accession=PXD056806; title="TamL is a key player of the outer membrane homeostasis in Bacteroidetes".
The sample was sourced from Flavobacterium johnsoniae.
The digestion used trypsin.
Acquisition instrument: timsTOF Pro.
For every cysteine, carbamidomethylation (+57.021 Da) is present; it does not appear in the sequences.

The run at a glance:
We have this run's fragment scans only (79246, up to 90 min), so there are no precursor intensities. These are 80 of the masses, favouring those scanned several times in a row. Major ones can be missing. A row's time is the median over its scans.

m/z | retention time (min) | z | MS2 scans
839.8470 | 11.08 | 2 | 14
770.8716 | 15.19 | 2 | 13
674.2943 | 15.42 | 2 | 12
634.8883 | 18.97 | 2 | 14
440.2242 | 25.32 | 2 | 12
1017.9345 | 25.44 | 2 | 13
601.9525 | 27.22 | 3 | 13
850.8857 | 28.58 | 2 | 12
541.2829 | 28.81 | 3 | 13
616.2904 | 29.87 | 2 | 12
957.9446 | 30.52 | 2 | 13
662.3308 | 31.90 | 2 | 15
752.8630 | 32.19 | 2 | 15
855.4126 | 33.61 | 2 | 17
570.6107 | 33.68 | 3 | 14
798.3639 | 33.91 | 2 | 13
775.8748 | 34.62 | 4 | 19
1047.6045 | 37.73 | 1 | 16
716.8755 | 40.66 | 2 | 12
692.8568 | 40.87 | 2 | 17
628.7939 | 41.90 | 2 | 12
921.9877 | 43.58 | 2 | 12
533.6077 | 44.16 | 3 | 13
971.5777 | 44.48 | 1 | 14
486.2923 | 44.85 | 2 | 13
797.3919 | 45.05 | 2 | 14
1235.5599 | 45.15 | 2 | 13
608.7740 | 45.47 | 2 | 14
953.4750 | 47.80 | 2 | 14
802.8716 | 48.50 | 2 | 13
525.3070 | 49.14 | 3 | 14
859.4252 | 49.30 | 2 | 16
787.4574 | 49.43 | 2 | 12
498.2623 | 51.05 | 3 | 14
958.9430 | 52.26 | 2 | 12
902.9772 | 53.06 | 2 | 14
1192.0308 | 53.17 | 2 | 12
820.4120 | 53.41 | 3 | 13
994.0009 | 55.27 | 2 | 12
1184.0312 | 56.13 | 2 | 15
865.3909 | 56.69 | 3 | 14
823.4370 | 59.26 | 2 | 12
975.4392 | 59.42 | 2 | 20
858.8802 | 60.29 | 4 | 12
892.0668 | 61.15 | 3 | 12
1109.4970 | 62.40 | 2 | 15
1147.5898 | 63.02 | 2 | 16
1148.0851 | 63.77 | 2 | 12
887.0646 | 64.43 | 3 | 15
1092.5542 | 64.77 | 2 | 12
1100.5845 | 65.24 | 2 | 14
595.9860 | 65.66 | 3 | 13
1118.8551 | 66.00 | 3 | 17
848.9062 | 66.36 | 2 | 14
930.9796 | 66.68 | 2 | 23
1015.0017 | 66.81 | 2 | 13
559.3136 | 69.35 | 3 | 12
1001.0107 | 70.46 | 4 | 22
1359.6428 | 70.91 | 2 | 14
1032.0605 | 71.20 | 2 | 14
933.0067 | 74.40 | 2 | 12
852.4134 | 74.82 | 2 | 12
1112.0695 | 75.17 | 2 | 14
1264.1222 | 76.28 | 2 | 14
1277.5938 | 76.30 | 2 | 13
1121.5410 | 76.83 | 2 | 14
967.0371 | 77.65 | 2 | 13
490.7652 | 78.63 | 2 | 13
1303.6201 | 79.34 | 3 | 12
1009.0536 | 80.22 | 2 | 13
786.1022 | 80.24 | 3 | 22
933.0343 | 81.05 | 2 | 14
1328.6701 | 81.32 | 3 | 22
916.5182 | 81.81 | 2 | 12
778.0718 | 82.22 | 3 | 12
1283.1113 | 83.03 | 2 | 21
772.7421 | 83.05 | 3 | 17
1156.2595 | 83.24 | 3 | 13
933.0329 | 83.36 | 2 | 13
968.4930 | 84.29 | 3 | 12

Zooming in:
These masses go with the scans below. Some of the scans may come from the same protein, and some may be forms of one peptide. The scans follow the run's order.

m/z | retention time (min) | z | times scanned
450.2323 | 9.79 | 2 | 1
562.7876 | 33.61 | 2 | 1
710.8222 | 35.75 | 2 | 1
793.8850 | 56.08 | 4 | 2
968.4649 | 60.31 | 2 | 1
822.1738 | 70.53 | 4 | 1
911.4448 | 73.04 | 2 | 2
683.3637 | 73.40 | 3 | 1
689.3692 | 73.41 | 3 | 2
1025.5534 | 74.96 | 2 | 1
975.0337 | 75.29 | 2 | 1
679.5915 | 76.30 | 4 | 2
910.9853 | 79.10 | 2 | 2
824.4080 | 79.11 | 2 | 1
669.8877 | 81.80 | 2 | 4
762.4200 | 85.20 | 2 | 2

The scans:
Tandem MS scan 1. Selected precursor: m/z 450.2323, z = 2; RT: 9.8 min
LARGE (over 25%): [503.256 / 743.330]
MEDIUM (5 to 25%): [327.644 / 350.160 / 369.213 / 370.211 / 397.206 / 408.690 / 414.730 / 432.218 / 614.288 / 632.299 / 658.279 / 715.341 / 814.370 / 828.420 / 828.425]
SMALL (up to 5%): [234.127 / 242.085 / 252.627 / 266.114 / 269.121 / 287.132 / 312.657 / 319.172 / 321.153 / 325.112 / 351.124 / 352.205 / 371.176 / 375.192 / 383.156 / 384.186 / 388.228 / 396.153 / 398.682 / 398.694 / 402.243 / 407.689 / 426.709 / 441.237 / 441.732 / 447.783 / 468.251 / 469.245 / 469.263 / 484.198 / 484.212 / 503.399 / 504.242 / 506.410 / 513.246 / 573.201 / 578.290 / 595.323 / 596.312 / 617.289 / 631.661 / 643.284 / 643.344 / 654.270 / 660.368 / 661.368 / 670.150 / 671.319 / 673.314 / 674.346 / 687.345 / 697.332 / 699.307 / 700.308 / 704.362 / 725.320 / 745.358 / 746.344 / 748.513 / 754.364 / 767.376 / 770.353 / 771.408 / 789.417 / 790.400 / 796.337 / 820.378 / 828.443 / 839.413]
Marked peaks: 375.192 (y3 +AER) | 432.218 (y4 +G) | 503.256 (y5 +A) | 632.299 (y6 +E) | 715.341 (y7 +T(-h2o)) | 828.420 (y8 +L) | 397.206 (b4) | 468.251 (b5 +A) | 596.312 (b7 +GA) | 287.132 (y2-17) | 614.288 (y6-18) | 697.332 (y7-18) | 578.290 (b7-18) | 369.213 (a4)
Proposed sequence: ALT(-h2o)EAGAER
Confidence in the match: strong

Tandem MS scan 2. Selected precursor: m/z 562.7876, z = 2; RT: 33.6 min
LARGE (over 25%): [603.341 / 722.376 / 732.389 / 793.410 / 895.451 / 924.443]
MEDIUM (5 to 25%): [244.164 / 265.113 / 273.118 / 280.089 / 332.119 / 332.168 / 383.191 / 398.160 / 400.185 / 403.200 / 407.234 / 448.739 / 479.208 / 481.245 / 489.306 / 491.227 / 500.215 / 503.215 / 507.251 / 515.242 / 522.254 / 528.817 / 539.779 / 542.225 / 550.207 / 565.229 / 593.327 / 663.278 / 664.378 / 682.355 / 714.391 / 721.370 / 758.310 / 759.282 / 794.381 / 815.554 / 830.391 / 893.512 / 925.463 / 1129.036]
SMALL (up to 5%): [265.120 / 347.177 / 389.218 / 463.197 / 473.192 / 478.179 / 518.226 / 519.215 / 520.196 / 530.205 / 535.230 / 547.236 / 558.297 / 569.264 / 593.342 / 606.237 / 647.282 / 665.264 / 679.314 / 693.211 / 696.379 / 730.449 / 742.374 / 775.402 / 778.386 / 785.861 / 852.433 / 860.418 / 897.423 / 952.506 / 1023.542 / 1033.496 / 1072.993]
Marked peaks: 244.164 (y2 +PK) | 407.234 (y3 +Y) | 593.327 (y5 +SV) | 722.376 (y6 +E) | 793.410 (y7 +A) | 924.443 (y8 +M) | 332.168 (b3 +TVM) | 403.200 (b4 +A) | 389.218 (y3-18) | 775.402 (y7-18)
Proposed sequence: TVMAESVYPK
Confidence in the match: very strong

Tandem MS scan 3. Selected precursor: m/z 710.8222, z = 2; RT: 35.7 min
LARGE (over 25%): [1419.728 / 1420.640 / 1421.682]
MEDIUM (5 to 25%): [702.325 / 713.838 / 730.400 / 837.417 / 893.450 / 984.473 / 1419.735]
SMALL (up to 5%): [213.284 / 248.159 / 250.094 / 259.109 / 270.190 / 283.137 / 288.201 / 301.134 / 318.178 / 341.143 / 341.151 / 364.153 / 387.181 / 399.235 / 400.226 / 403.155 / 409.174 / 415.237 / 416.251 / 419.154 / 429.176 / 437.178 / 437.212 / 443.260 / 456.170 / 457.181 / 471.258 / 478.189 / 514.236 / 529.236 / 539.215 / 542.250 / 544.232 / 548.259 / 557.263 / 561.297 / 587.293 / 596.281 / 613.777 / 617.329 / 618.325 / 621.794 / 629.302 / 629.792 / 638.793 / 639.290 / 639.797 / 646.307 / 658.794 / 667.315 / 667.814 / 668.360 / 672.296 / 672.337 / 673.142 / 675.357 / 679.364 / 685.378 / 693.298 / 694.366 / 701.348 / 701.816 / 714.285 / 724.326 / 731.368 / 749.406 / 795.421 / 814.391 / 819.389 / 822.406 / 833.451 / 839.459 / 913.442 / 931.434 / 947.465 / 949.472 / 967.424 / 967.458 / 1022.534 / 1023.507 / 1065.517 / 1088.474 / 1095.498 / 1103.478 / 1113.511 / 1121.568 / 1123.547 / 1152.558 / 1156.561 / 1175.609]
Marked peaks: 318.178 (y3 +GNK) | 561.297 (y5 +KD) | 837.417 (y7 +FE) | 984.473 (y8 +F) | 1113.511 (y9 +E) | 557.263 (y9^2+) | 638.793 (y10^2+ +Y) | 667.315 (y11^2+ +G) | 1103.478 (b9) | 672.337 (y6-18) | 819.389 (y7-18) | 967.458 (y8-17) | 1095.498 (y9-18) | 548.259 (y9-18^2+) | 629.792 (y10-18^2+) | 658.794 (y11-17^2+) | 419.154 (b4-18) | 701.816 (precursor-18^2+) | 1420.640 (precursor) | 667.814 (y11^2+ isotope)
Proposed sequence: SGYEFFEKDGNK
Confidence in the match: strong

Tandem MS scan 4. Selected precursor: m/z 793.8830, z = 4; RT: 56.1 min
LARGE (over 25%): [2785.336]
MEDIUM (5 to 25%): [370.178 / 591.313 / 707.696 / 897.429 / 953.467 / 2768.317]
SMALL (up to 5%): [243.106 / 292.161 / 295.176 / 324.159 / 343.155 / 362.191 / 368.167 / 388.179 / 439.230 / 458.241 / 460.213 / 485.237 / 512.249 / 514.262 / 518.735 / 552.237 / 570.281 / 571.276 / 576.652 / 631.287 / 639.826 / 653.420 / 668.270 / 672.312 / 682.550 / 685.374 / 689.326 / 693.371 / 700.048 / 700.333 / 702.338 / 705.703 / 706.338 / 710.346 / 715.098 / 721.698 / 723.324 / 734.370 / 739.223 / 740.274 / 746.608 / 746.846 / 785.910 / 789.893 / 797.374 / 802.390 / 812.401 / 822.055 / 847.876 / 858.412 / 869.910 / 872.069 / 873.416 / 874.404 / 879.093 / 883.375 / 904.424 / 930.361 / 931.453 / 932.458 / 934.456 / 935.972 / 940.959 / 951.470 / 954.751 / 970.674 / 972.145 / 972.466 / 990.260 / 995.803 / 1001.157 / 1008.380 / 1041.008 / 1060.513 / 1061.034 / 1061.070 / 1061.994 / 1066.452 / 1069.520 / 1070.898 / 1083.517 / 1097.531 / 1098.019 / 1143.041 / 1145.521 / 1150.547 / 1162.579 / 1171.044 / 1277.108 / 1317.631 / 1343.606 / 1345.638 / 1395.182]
Marked peaks: 591.313 (y5) | 706.338 (y6 +D) | 1162.579 (y10) | 940.959 (y16^2+) | 1150.547 (y19^2+ +YQQ) | 2785.336 (y24) | 388.179 (b5) | 485.237 (b6 +P) | 710.346 (b9 +GPA) | 873.416 (b10 +Y) | 802.390 (y7-17) | 931.453 (y8-17) | 1145.521 (y10-17) | 693.371 (y12-18^2+) | 932.458 (y16-17^2+) | 1060.513 (y18-17^2+) | 2768.317 (y24-17) | 370.178 (b5-18)
Proposed sequence: TASGAPGPAYYQQQADYKIDVELDDKNSK
Confidence in the match: strong

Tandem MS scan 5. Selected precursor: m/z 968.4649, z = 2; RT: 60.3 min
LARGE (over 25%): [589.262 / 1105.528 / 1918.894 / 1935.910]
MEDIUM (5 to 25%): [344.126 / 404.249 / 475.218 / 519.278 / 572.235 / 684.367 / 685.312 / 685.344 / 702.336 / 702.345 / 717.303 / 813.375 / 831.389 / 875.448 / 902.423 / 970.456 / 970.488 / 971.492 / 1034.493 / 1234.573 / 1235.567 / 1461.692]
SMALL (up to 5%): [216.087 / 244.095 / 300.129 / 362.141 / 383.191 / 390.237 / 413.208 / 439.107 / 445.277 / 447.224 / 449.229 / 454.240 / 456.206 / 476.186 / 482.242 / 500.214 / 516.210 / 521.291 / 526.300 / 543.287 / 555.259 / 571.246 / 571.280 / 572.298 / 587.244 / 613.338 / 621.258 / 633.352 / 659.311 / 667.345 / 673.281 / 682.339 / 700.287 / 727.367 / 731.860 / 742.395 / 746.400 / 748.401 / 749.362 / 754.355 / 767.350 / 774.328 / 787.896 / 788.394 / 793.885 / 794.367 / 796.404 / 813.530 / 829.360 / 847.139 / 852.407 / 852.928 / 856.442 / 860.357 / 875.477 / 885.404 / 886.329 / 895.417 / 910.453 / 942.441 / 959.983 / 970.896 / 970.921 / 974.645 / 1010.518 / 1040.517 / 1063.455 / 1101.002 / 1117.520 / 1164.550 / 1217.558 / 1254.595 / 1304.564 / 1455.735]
Marked peaks: 404.249 (y4) | 519.278 (y5 +D) | 746.400 (y7 +NI) | 1034.493 (y9 +CQ) | 1105.528 (y10 +A) | 1234.573 (y11 +E) | 1461.692 (y13 +NL) | 787.896 (y14^2+ +I) | 852.407 (y15^2+ +E) | 362.141 (b3 +MTE) | 475.218 (b4 +I) | 589.262 (b5 +N) | 702.345 (b6 +L) | 831.389 (b7 +E) | 902.423 (b8 +A) | 1304.564 (b11 +CQN) | 856.442 (y8-18) | 1217.558 (y11-17) | 344.126 (b3-18) | 571.246 (b5-18) | 572.235 (b5-17) | 685.312 (b6-17) | 813.375 (b7-18) | 885.404 (b8-17) | 447.224 (a4) | 1935.910 (precursor) | 788.394 (y14^2+ isotope) | 1235.567 (y11 isotope)
Proposed sequence: MTEINLEACQNIDSAVK
Confidence in the match: very strong

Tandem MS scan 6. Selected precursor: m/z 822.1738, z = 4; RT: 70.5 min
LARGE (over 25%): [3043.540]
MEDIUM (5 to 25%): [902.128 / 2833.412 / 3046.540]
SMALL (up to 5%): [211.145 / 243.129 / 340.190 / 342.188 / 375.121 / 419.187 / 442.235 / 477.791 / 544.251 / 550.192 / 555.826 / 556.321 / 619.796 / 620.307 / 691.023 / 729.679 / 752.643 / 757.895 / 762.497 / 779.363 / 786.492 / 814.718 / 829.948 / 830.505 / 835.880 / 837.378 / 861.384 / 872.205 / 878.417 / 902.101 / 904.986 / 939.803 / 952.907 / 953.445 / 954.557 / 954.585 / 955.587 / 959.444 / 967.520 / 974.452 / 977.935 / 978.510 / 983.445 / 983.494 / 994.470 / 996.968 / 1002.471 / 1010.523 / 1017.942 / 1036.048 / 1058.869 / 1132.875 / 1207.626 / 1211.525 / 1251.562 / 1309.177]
Marked peaks: 786.492 (y7) | 954.585 (y9 +PA) | 477.791 (y9^2+) | 829.948 (y16^2+) | 967.520 (y18^2+ +QF) | 1036.048 (y19^2+ +H) | 691.023 (y19^3+) | 1207.626 (y22^2+ +ETI) | 2833.412 (y26) | 3043.540 (y28 +PI) | 340.190 (b3 +LEP) | 983.445 (b9-18) | 211.145 (int. PI) | 342.188 (int. PIM)
Proposed sequence: LEPIMSNSETIHQFGNNAYGKPATGLNILR
Confidence in the match: strong

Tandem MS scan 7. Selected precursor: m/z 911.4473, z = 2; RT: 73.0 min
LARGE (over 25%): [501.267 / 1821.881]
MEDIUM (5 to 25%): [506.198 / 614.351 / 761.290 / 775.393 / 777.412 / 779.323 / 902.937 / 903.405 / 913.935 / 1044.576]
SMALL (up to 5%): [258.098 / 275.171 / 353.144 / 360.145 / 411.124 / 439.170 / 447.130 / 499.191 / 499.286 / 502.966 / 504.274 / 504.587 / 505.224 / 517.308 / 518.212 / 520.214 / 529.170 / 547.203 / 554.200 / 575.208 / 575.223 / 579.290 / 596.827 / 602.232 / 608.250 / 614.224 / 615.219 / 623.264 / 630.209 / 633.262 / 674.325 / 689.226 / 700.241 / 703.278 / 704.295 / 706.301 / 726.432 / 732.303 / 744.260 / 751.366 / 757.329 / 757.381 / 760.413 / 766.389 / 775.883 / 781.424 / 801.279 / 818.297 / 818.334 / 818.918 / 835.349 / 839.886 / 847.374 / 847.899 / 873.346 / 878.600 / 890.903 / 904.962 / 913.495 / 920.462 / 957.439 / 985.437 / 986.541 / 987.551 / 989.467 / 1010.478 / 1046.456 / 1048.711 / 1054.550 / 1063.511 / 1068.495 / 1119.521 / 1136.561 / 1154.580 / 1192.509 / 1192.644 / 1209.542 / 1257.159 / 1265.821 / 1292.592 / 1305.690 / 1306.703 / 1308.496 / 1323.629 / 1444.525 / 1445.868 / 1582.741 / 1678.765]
Marked peaks: 275.171 (y3 +AGK) | 501.267 (y5 +PE) | 614.351 (y6 +I) | 777.412 (y7 +Y) | 987.551 (y9 +PI) | 1044.576 (y10 +G) | 1305.690 (y12 +NF) | 499.191 (b4-18) | 614.224 (b5-17) | 761.290 (b6-17) | 902.937 (precursor-17^2+) | 1821.881 (precursor) | 1306.703 (y12 isotope)
Proposed sequence: WSQDNFGPIYIPEAGK
Confidence in the match: strong

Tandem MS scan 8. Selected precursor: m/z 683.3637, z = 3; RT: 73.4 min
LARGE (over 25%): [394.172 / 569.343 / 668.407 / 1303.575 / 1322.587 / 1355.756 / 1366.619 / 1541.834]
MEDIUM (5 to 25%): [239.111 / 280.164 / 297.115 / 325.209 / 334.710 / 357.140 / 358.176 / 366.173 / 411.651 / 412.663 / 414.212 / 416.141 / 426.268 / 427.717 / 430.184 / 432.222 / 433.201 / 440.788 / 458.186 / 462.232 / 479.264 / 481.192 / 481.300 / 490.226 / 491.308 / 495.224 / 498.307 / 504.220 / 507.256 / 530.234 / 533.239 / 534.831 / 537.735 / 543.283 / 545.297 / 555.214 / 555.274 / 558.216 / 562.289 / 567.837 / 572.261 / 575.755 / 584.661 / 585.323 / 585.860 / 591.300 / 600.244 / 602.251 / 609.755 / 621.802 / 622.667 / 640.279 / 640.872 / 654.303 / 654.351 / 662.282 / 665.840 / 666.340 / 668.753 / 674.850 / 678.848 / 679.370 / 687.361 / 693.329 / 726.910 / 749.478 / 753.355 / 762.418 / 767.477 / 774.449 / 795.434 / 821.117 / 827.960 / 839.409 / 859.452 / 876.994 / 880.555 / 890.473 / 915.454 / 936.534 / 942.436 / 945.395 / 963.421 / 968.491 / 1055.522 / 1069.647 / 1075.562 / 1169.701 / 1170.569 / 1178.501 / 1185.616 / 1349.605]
Marked peaks: 498.307 (y4) | 569.343 (y5 +A) | 668.407 (y6 +V) | 334.710 (y6^2+) | 767.477 (y7 +V) | 880.555 (y8 +L) | 440.788 (y8^2+) | 491.308 (y9^2+ +T) | 534.831 (y10^2+ +S) | 1169.701 (y11 +T) | 1355.756 (y13 +GE) | 1541.834 (y14 +W) | 827.960 (y15^2+ +L) | 584.661 (y16^3+ +P) | 297.115 (b3 +(pyro)-EAN) | 394.172 (b4 +P) | 507.256 (b5 +L) | 693.329 (b6 +W) | 749.478 (y7-18) | 640.872 (y12-18^2+) | 762.418 (y14-18^2+) | 490.226 (b5-17) | 963.421 (b9-17) | 479.264 (a5)
Proposed sequence: (pyro)-EANPLWGETSTLVVAHTLK
Confidence in the match: moderate

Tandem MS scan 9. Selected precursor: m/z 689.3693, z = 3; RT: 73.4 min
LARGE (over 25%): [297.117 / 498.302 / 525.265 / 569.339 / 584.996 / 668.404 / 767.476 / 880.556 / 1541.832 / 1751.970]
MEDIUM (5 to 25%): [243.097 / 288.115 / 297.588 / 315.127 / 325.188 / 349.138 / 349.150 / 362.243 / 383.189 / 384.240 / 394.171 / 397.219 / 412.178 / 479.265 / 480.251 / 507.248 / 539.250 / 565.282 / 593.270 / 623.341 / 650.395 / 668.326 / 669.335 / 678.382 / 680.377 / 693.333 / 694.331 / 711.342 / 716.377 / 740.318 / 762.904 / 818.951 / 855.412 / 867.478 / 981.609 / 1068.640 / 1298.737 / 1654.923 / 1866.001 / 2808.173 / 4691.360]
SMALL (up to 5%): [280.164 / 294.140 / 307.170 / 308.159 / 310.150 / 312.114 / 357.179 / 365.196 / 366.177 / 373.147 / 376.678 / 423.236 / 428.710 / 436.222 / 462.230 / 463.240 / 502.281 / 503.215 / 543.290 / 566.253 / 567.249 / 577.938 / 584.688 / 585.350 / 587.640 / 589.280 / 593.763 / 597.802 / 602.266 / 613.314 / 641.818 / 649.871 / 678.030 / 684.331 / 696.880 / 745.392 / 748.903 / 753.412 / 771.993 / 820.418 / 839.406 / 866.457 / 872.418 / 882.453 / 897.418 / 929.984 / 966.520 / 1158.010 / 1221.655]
Marked peaks: 498.302 (y4) | 569.339 (y5 +A) | 668.404 (y6 +V) | 767.476 (y7 +V) | 384.240 (y7^2+) | 880.556 (y8 +L) | 981.609 (y9 +T) | 1068.640 (y10 +S) | 585.350 (y11^2+ +T) | 1298.737 (y12 +E) | 649.871 (y12^2+) | 678.382 (y13^2+ +G) | 1541.832 (y14 +W) | 1654.923 (y15 +L) | 1751.970 (y16 +P) | 1866.001 (y17 +N) | 315.127 (b3 +EAN) | 412.178 (b4 +P) | 525.265 (b5 +L) | 711.342 (b6 +W) | 897.418 (b8 +GE) | 650.395 (y6-18) | 762.904 (y14-17^2+) | 818.951 (y15-18^2+) | 867.478 (y16-18^2+) | 297.117 (b3-18) | 394.171 (b4-18) | 507.248 (b5-18) | 693.333 (b6-18) | 694.331 (b6-17) | 310.150 (int. AHT) | 325.188 (int. NPL) | 397.219 (int. PLW) | 423.236 (int. AHTL) | 684.331 (int. PLWGET)
Proposed sequence: EANPLWGETSTLVVAHTLK
Confidence in the match: very strong

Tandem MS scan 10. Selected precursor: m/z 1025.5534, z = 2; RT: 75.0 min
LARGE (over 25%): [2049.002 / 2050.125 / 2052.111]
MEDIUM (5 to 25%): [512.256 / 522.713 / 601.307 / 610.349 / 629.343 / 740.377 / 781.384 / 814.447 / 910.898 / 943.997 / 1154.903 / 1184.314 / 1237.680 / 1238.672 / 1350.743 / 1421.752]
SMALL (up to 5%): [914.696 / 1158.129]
Marked peaks: 1237.680 (y11) | 1350.743 (y12 +L) | 629.343 (b6) | 740.377 (b14^2+) | 512.256 (b5-18)
Proposed sequence: VPMTTVALPMVHDSIPLTK
Confidence in the match: weak

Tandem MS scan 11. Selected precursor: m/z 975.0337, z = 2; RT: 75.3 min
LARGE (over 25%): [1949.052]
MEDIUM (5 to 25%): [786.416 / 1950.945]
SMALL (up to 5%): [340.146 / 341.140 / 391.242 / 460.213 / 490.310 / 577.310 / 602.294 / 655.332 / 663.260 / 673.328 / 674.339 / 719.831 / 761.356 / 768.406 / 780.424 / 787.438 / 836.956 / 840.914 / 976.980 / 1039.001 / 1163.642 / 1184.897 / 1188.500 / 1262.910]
Marked peaks: 391.242 (y3 +LMK) | 490.310 (y4 +V) | 1163.642 (y10) | 602.294 (b5) | 673.328 (b6 +A) | 786.416 (b7 +I) | 787.438 (y7-17) | 655.332 (b6-18) | 768.406 (b7-18) | 1949.052 (precursor)
Proposed sequence: KSWEAAIPVYNSIVLMK
Confidence in the match: strong

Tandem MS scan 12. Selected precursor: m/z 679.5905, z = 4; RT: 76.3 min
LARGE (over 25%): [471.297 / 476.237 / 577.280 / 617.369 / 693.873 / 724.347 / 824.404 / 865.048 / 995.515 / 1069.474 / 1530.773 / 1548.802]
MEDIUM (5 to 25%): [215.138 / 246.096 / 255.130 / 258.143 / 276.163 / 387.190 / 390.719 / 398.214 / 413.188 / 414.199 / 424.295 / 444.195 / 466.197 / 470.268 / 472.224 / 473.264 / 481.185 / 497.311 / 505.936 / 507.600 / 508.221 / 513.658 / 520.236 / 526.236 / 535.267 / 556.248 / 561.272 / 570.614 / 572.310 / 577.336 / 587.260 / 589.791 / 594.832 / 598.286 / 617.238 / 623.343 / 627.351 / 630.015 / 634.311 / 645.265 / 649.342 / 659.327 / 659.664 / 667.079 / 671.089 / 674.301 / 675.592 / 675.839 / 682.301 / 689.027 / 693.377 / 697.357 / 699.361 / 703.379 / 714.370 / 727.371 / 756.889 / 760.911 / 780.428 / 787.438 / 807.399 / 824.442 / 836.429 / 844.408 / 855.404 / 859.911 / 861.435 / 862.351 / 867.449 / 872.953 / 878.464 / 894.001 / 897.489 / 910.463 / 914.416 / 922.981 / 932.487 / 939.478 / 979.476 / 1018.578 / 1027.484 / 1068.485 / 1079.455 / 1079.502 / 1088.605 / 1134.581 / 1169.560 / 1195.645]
Marked peaks: 476.237 (y4) | 577.280 (y5 +T) | 724.347 (y6 +F) | 1068.485 (y9 +DQT) | 714.370 (b6) | 861.435 (b7 +F) | 693.377 (b12^2+) | 1548.802 (b13 +Y) | 824.442 (b14^2+ +V) | 258.143 (y2-18) | 387.190 (y3-18) | 807.399 (y7-18) | 526.236 (y9-17^2+) | 855.404 (y15-17^2+) | 844.408 (b7-17) | 627.351 (b11-17^2+) | 1530.773 (b13-18) | 872.953 (b15-18^2+) | 215.138 (a2)
Proposed sequence: ELKVEDFKPLADYVDQTFTAEEK
Confidence in the match: strong

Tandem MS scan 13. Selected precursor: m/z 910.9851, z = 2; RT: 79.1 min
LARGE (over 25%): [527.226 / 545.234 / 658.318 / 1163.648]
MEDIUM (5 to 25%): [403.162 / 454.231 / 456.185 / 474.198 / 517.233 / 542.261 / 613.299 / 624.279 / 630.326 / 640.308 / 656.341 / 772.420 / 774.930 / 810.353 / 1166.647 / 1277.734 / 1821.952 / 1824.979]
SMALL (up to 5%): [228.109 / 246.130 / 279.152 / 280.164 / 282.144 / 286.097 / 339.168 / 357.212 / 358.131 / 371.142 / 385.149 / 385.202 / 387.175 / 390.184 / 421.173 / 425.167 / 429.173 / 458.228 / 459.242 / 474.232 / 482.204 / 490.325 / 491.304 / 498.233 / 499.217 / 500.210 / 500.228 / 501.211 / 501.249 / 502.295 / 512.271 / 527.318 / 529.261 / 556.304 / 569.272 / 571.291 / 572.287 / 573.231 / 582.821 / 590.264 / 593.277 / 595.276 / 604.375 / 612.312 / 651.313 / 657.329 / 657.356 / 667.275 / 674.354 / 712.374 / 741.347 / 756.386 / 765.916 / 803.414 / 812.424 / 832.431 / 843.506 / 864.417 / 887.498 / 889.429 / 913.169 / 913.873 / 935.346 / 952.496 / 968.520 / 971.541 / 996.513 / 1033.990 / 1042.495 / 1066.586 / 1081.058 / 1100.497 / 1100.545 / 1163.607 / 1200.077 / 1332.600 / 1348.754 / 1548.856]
Against scan 11, this peptide measures about 128.10 Da lighter. Shared peaks include that scan's y10. Moved by the same mass: scan 11's b5 to 474.198 (b4 here), b6 to 545.234 (b5 here), b7 to 658.318 (b6 here).
Marked peaks: 1066.586 (y9) | 1163.648 (y10 +P) | 403.162 (b3 +SWE) | 474.198 (b4 +A) | 545.234 (b5 +A) | 658.318 (b6 +I) | 765.916 (y14-17^2+) | 385.149 (b3-18) | 456.185 (b4-18) | 527.226 (b5-18) | 640.308 (b6-18) | 630.326 (a6) | 474.232 (int. PVYN) | 674.354 (int. PVYNSI)
Proposed sequence: SWEAAIPVYNSIVLMK
Confidence in the match: strong

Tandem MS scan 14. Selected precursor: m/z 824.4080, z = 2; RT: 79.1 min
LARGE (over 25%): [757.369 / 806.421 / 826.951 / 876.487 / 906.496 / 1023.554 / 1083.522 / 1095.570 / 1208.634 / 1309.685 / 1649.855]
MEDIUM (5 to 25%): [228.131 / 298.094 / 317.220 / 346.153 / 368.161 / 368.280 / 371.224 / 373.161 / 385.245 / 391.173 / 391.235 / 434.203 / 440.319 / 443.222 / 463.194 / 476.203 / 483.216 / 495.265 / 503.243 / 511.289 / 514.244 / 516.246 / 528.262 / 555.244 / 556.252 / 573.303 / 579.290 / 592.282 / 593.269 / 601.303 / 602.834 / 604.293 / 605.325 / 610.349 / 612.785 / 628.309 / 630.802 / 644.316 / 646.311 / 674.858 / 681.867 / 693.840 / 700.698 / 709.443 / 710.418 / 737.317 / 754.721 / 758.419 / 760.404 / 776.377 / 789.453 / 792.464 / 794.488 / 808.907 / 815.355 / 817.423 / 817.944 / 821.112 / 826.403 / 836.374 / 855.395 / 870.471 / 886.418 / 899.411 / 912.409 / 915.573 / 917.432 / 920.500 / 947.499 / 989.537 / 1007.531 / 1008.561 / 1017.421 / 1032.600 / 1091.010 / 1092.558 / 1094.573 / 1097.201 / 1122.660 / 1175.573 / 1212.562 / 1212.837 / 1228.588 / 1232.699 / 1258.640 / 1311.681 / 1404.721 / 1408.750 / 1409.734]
Marked peaks: 317.220 (y3 +GIK) | 906.496 (y8) | 1007.531 (y9 +T) | 1094.573 (y10 +S) | 1404.721 (y12 +FY) | 391.173 (b3 +GWF) | 989.537 (y9-18) | 495.265 (y9-18^2+) | 693.840 (y12-18^2+) | 373.161 (b3-18)
Proposed sequence: GWFYSTDFVDIGIK
Confidence in the match: strong

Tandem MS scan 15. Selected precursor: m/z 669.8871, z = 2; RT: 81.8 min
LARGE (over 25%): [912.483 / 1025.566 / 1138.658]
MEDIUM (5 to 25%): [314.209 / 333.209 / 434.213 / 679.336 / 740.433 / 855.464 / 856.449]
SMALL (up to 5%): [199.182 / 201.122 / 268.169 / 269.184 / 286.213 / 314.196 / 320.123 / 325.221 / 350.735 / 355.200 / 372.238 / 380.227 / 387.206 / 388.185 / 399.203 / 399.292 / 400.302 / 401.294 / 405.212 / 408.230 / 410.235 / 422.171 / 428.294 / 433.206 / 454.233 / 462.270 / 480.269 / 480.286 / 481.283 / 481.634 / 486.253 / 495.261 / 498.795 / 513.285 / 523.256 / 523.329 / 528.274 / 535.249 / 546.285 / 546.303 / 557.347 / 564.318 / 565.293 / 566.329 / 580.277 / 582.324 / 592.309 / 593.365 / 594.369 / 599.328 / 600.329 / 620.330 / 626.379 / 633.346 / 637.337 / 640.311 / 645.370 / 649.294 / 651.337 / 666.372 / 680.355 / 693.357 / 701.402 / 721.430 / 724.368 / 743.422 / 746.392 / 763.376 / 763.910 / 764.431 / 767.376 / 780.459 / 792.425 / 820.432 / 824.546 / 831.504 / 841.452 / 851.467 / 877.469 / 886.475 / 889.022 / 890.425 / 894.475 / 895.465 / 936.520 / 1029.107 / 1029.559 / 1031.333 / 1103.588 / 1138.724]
Marked peaks: 333.209 (y3 +VSK) | 480.286 (y4 +F) | 593.365 (y5 +L) | 740.433 (y6 +F) | 855.464 (y7 +D) | 912.483 (y8 +G) | 1025.566 (y9 +I) | 513.285 (y9^2+) | 1138.658 (y10 +L) | 626.379 (y11^2+ +L) | 201.122 (b2 +SL) | 314.209 (b3 +L) | 599.328 (b6 +IGD) | 462.270 (y4-18) | 894.475 (y8-18) | 895.465 (y8-17) | 286.213 (a3) | 320.123 (int. GDF) | 408.230 (int. FLF) | 433.206 (int. IGDF) | 523.256 (int. DFLF)
Proposed sequence: SLLIGDFLFVSK
Confidence in the match: very strong

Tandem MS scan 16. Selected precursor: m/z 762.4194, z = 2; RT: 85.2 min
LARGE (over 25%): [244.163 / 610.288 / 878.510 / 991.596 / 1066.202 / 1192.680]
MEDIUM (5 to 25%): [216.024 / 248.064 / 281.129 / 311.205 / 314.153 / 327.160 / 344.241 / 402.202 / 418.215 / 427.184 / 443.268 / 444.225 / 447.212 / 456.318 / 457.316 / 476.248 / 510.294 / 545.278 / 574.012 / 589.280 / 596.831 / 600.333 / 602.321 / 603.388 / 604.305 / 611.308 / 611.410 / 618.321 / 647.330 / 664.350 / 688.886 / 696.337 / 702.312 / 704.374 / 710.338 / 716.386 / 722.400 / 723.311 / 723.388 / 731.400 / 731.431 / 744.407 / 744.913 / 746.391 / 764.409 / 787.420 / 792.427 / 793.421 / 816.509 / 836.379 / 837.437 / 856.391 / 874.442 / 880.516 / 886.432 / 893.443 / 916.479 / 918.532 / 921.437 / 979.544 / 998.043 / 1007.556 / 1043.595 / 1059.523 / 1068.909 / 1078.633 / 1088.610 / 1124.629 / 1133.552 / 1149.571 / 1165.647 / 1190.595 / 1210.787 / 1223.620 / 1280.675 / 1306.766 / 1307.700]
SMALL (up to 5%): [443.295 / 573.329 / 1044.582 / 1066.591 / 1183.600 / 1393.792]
Marked peaks: 244.163 (y2 +PK) | 456.318 (y4 +LV) | 603.388 (y5 +F) | 731.431 (y6 +Q) | 878.510 (y7 +F) | 991.596 (y8 +I) | 1078.633 (y9 +S) | 1192.680 (y10 +N) | 596.831 (y10^2+) | 921.437 (b8) | 1280.675 (b11 +FLV) | 314.153 (b3-18) | 476.248 (int. SIFQ)
Proposed sequence: MSINSIFQFLVPK
Confidence in the match: very strong

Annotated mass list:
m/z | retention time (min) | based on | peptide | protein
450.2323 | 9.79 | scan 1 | ALT(-h2o)EAGAER | Signal peptidase I (A5FNI1)
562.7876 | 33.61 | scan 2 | TVMAESVYPK | Peptidase M1 membrane alanine aminopeptidase domain-containing protein (A0A1M5FVS1)
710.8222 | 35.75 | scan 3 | SGYEFFEKDGNK | Peptidase M1 membrane alanine aminopeptidase domain-containing protein (A0A1M5FVS1)
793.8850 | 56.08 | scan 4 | TASGAPGPAYYQQQADYKIDVELDDKNSK | Peptidase M1 membrane alanine aminopeptidase domain-containing protein (A0A1M5FVS1)
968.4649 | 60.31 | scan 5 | MTEINLEACQNIDSAVK | Phosphate transport regulator (A0A1M7BC86)
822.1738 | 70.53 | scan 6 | LEPIMSNSETIHQFGNNAYGKPATGLNILR | Peptidase M1 membrane alanine aminopeptidase domain-containing protein (A0A1M5FVS1)
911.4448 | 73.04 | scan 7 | WSQDNFGPIYIPEAGK | Signal peptidase I (A5FNI1)
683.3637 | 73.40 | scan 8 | (pyro)-EANPLWGETSTLVVAHTLK (uncertain) | Peptidase M1 membrane alanine aminopeptidase domain-containing protein (A0A1M5FVS1), if the peptide is right
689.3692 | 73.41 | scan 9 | EANPLWGETSTLVVAHTLK | Peptidase M1 membrane alanine aminopeptidase domain-containing protein (A0A1M5FVS1)
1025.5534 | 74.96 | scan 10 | VPMTTVALPMVHDSIPLTK (uncertain) | Signal peptidase I (A5FNI1), if the peptide is right
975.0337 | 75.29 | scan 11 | KSWEAAIPVYNSIVLMK | Signal peptidase I (A5FNI1)
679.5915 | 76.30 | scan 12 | ELKVEDFKPLADYVDQTFTAEEK | Peptidase M1 membrane alanine aminopeptidase domain-containing protein (A0A1M5FVS1)
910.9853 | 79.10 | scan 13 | SWEAAIPVYNSIVLMK | Signal peptidase I (A5FNI1)
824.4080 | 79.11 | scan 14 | GWFYSTDFVDIGIK | Peptidase M1 membrane alanine aminopeptidase domain-containing protein (A0A1M5FVS1)
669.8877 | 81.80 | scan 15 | SLLIGDFLFVSK | Signal peptidase I (A5FNI1)
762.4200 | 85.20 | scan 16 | MSINSIFQFLVPK | Phosphate transport regulator (A0A1M7BC86)

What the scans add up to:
- Scans 1, 7, 11, 13 and 15: 5 peptides of Signal peptidase I (Fjoh_0206, A5FNI1). These scans cover residues 31-47, 157-168, 328-336 and 365-380 of its 517 residues. Scan 10 may belong here too.
- Scans 2, 3, 4, 6, 9, 12 and 14: 7 peptides of Peptidase M1 membrane alanine aminopeptidase domain-containing protein (SAMN05444388_101130, A0A1M5FVS1). These scans cover residues 49-77, 198-209, 344-372, 490-519, 567-580 and 630-652 of its 745 residues. Scan 8 may belong here too.
- Scans 5 and 16: 2 peptides of Phosphate transport regulator (SAMN05444388_105325, A0A1M7BC86). These scans cover residues 1-13 and 120-136 of its 214 residues.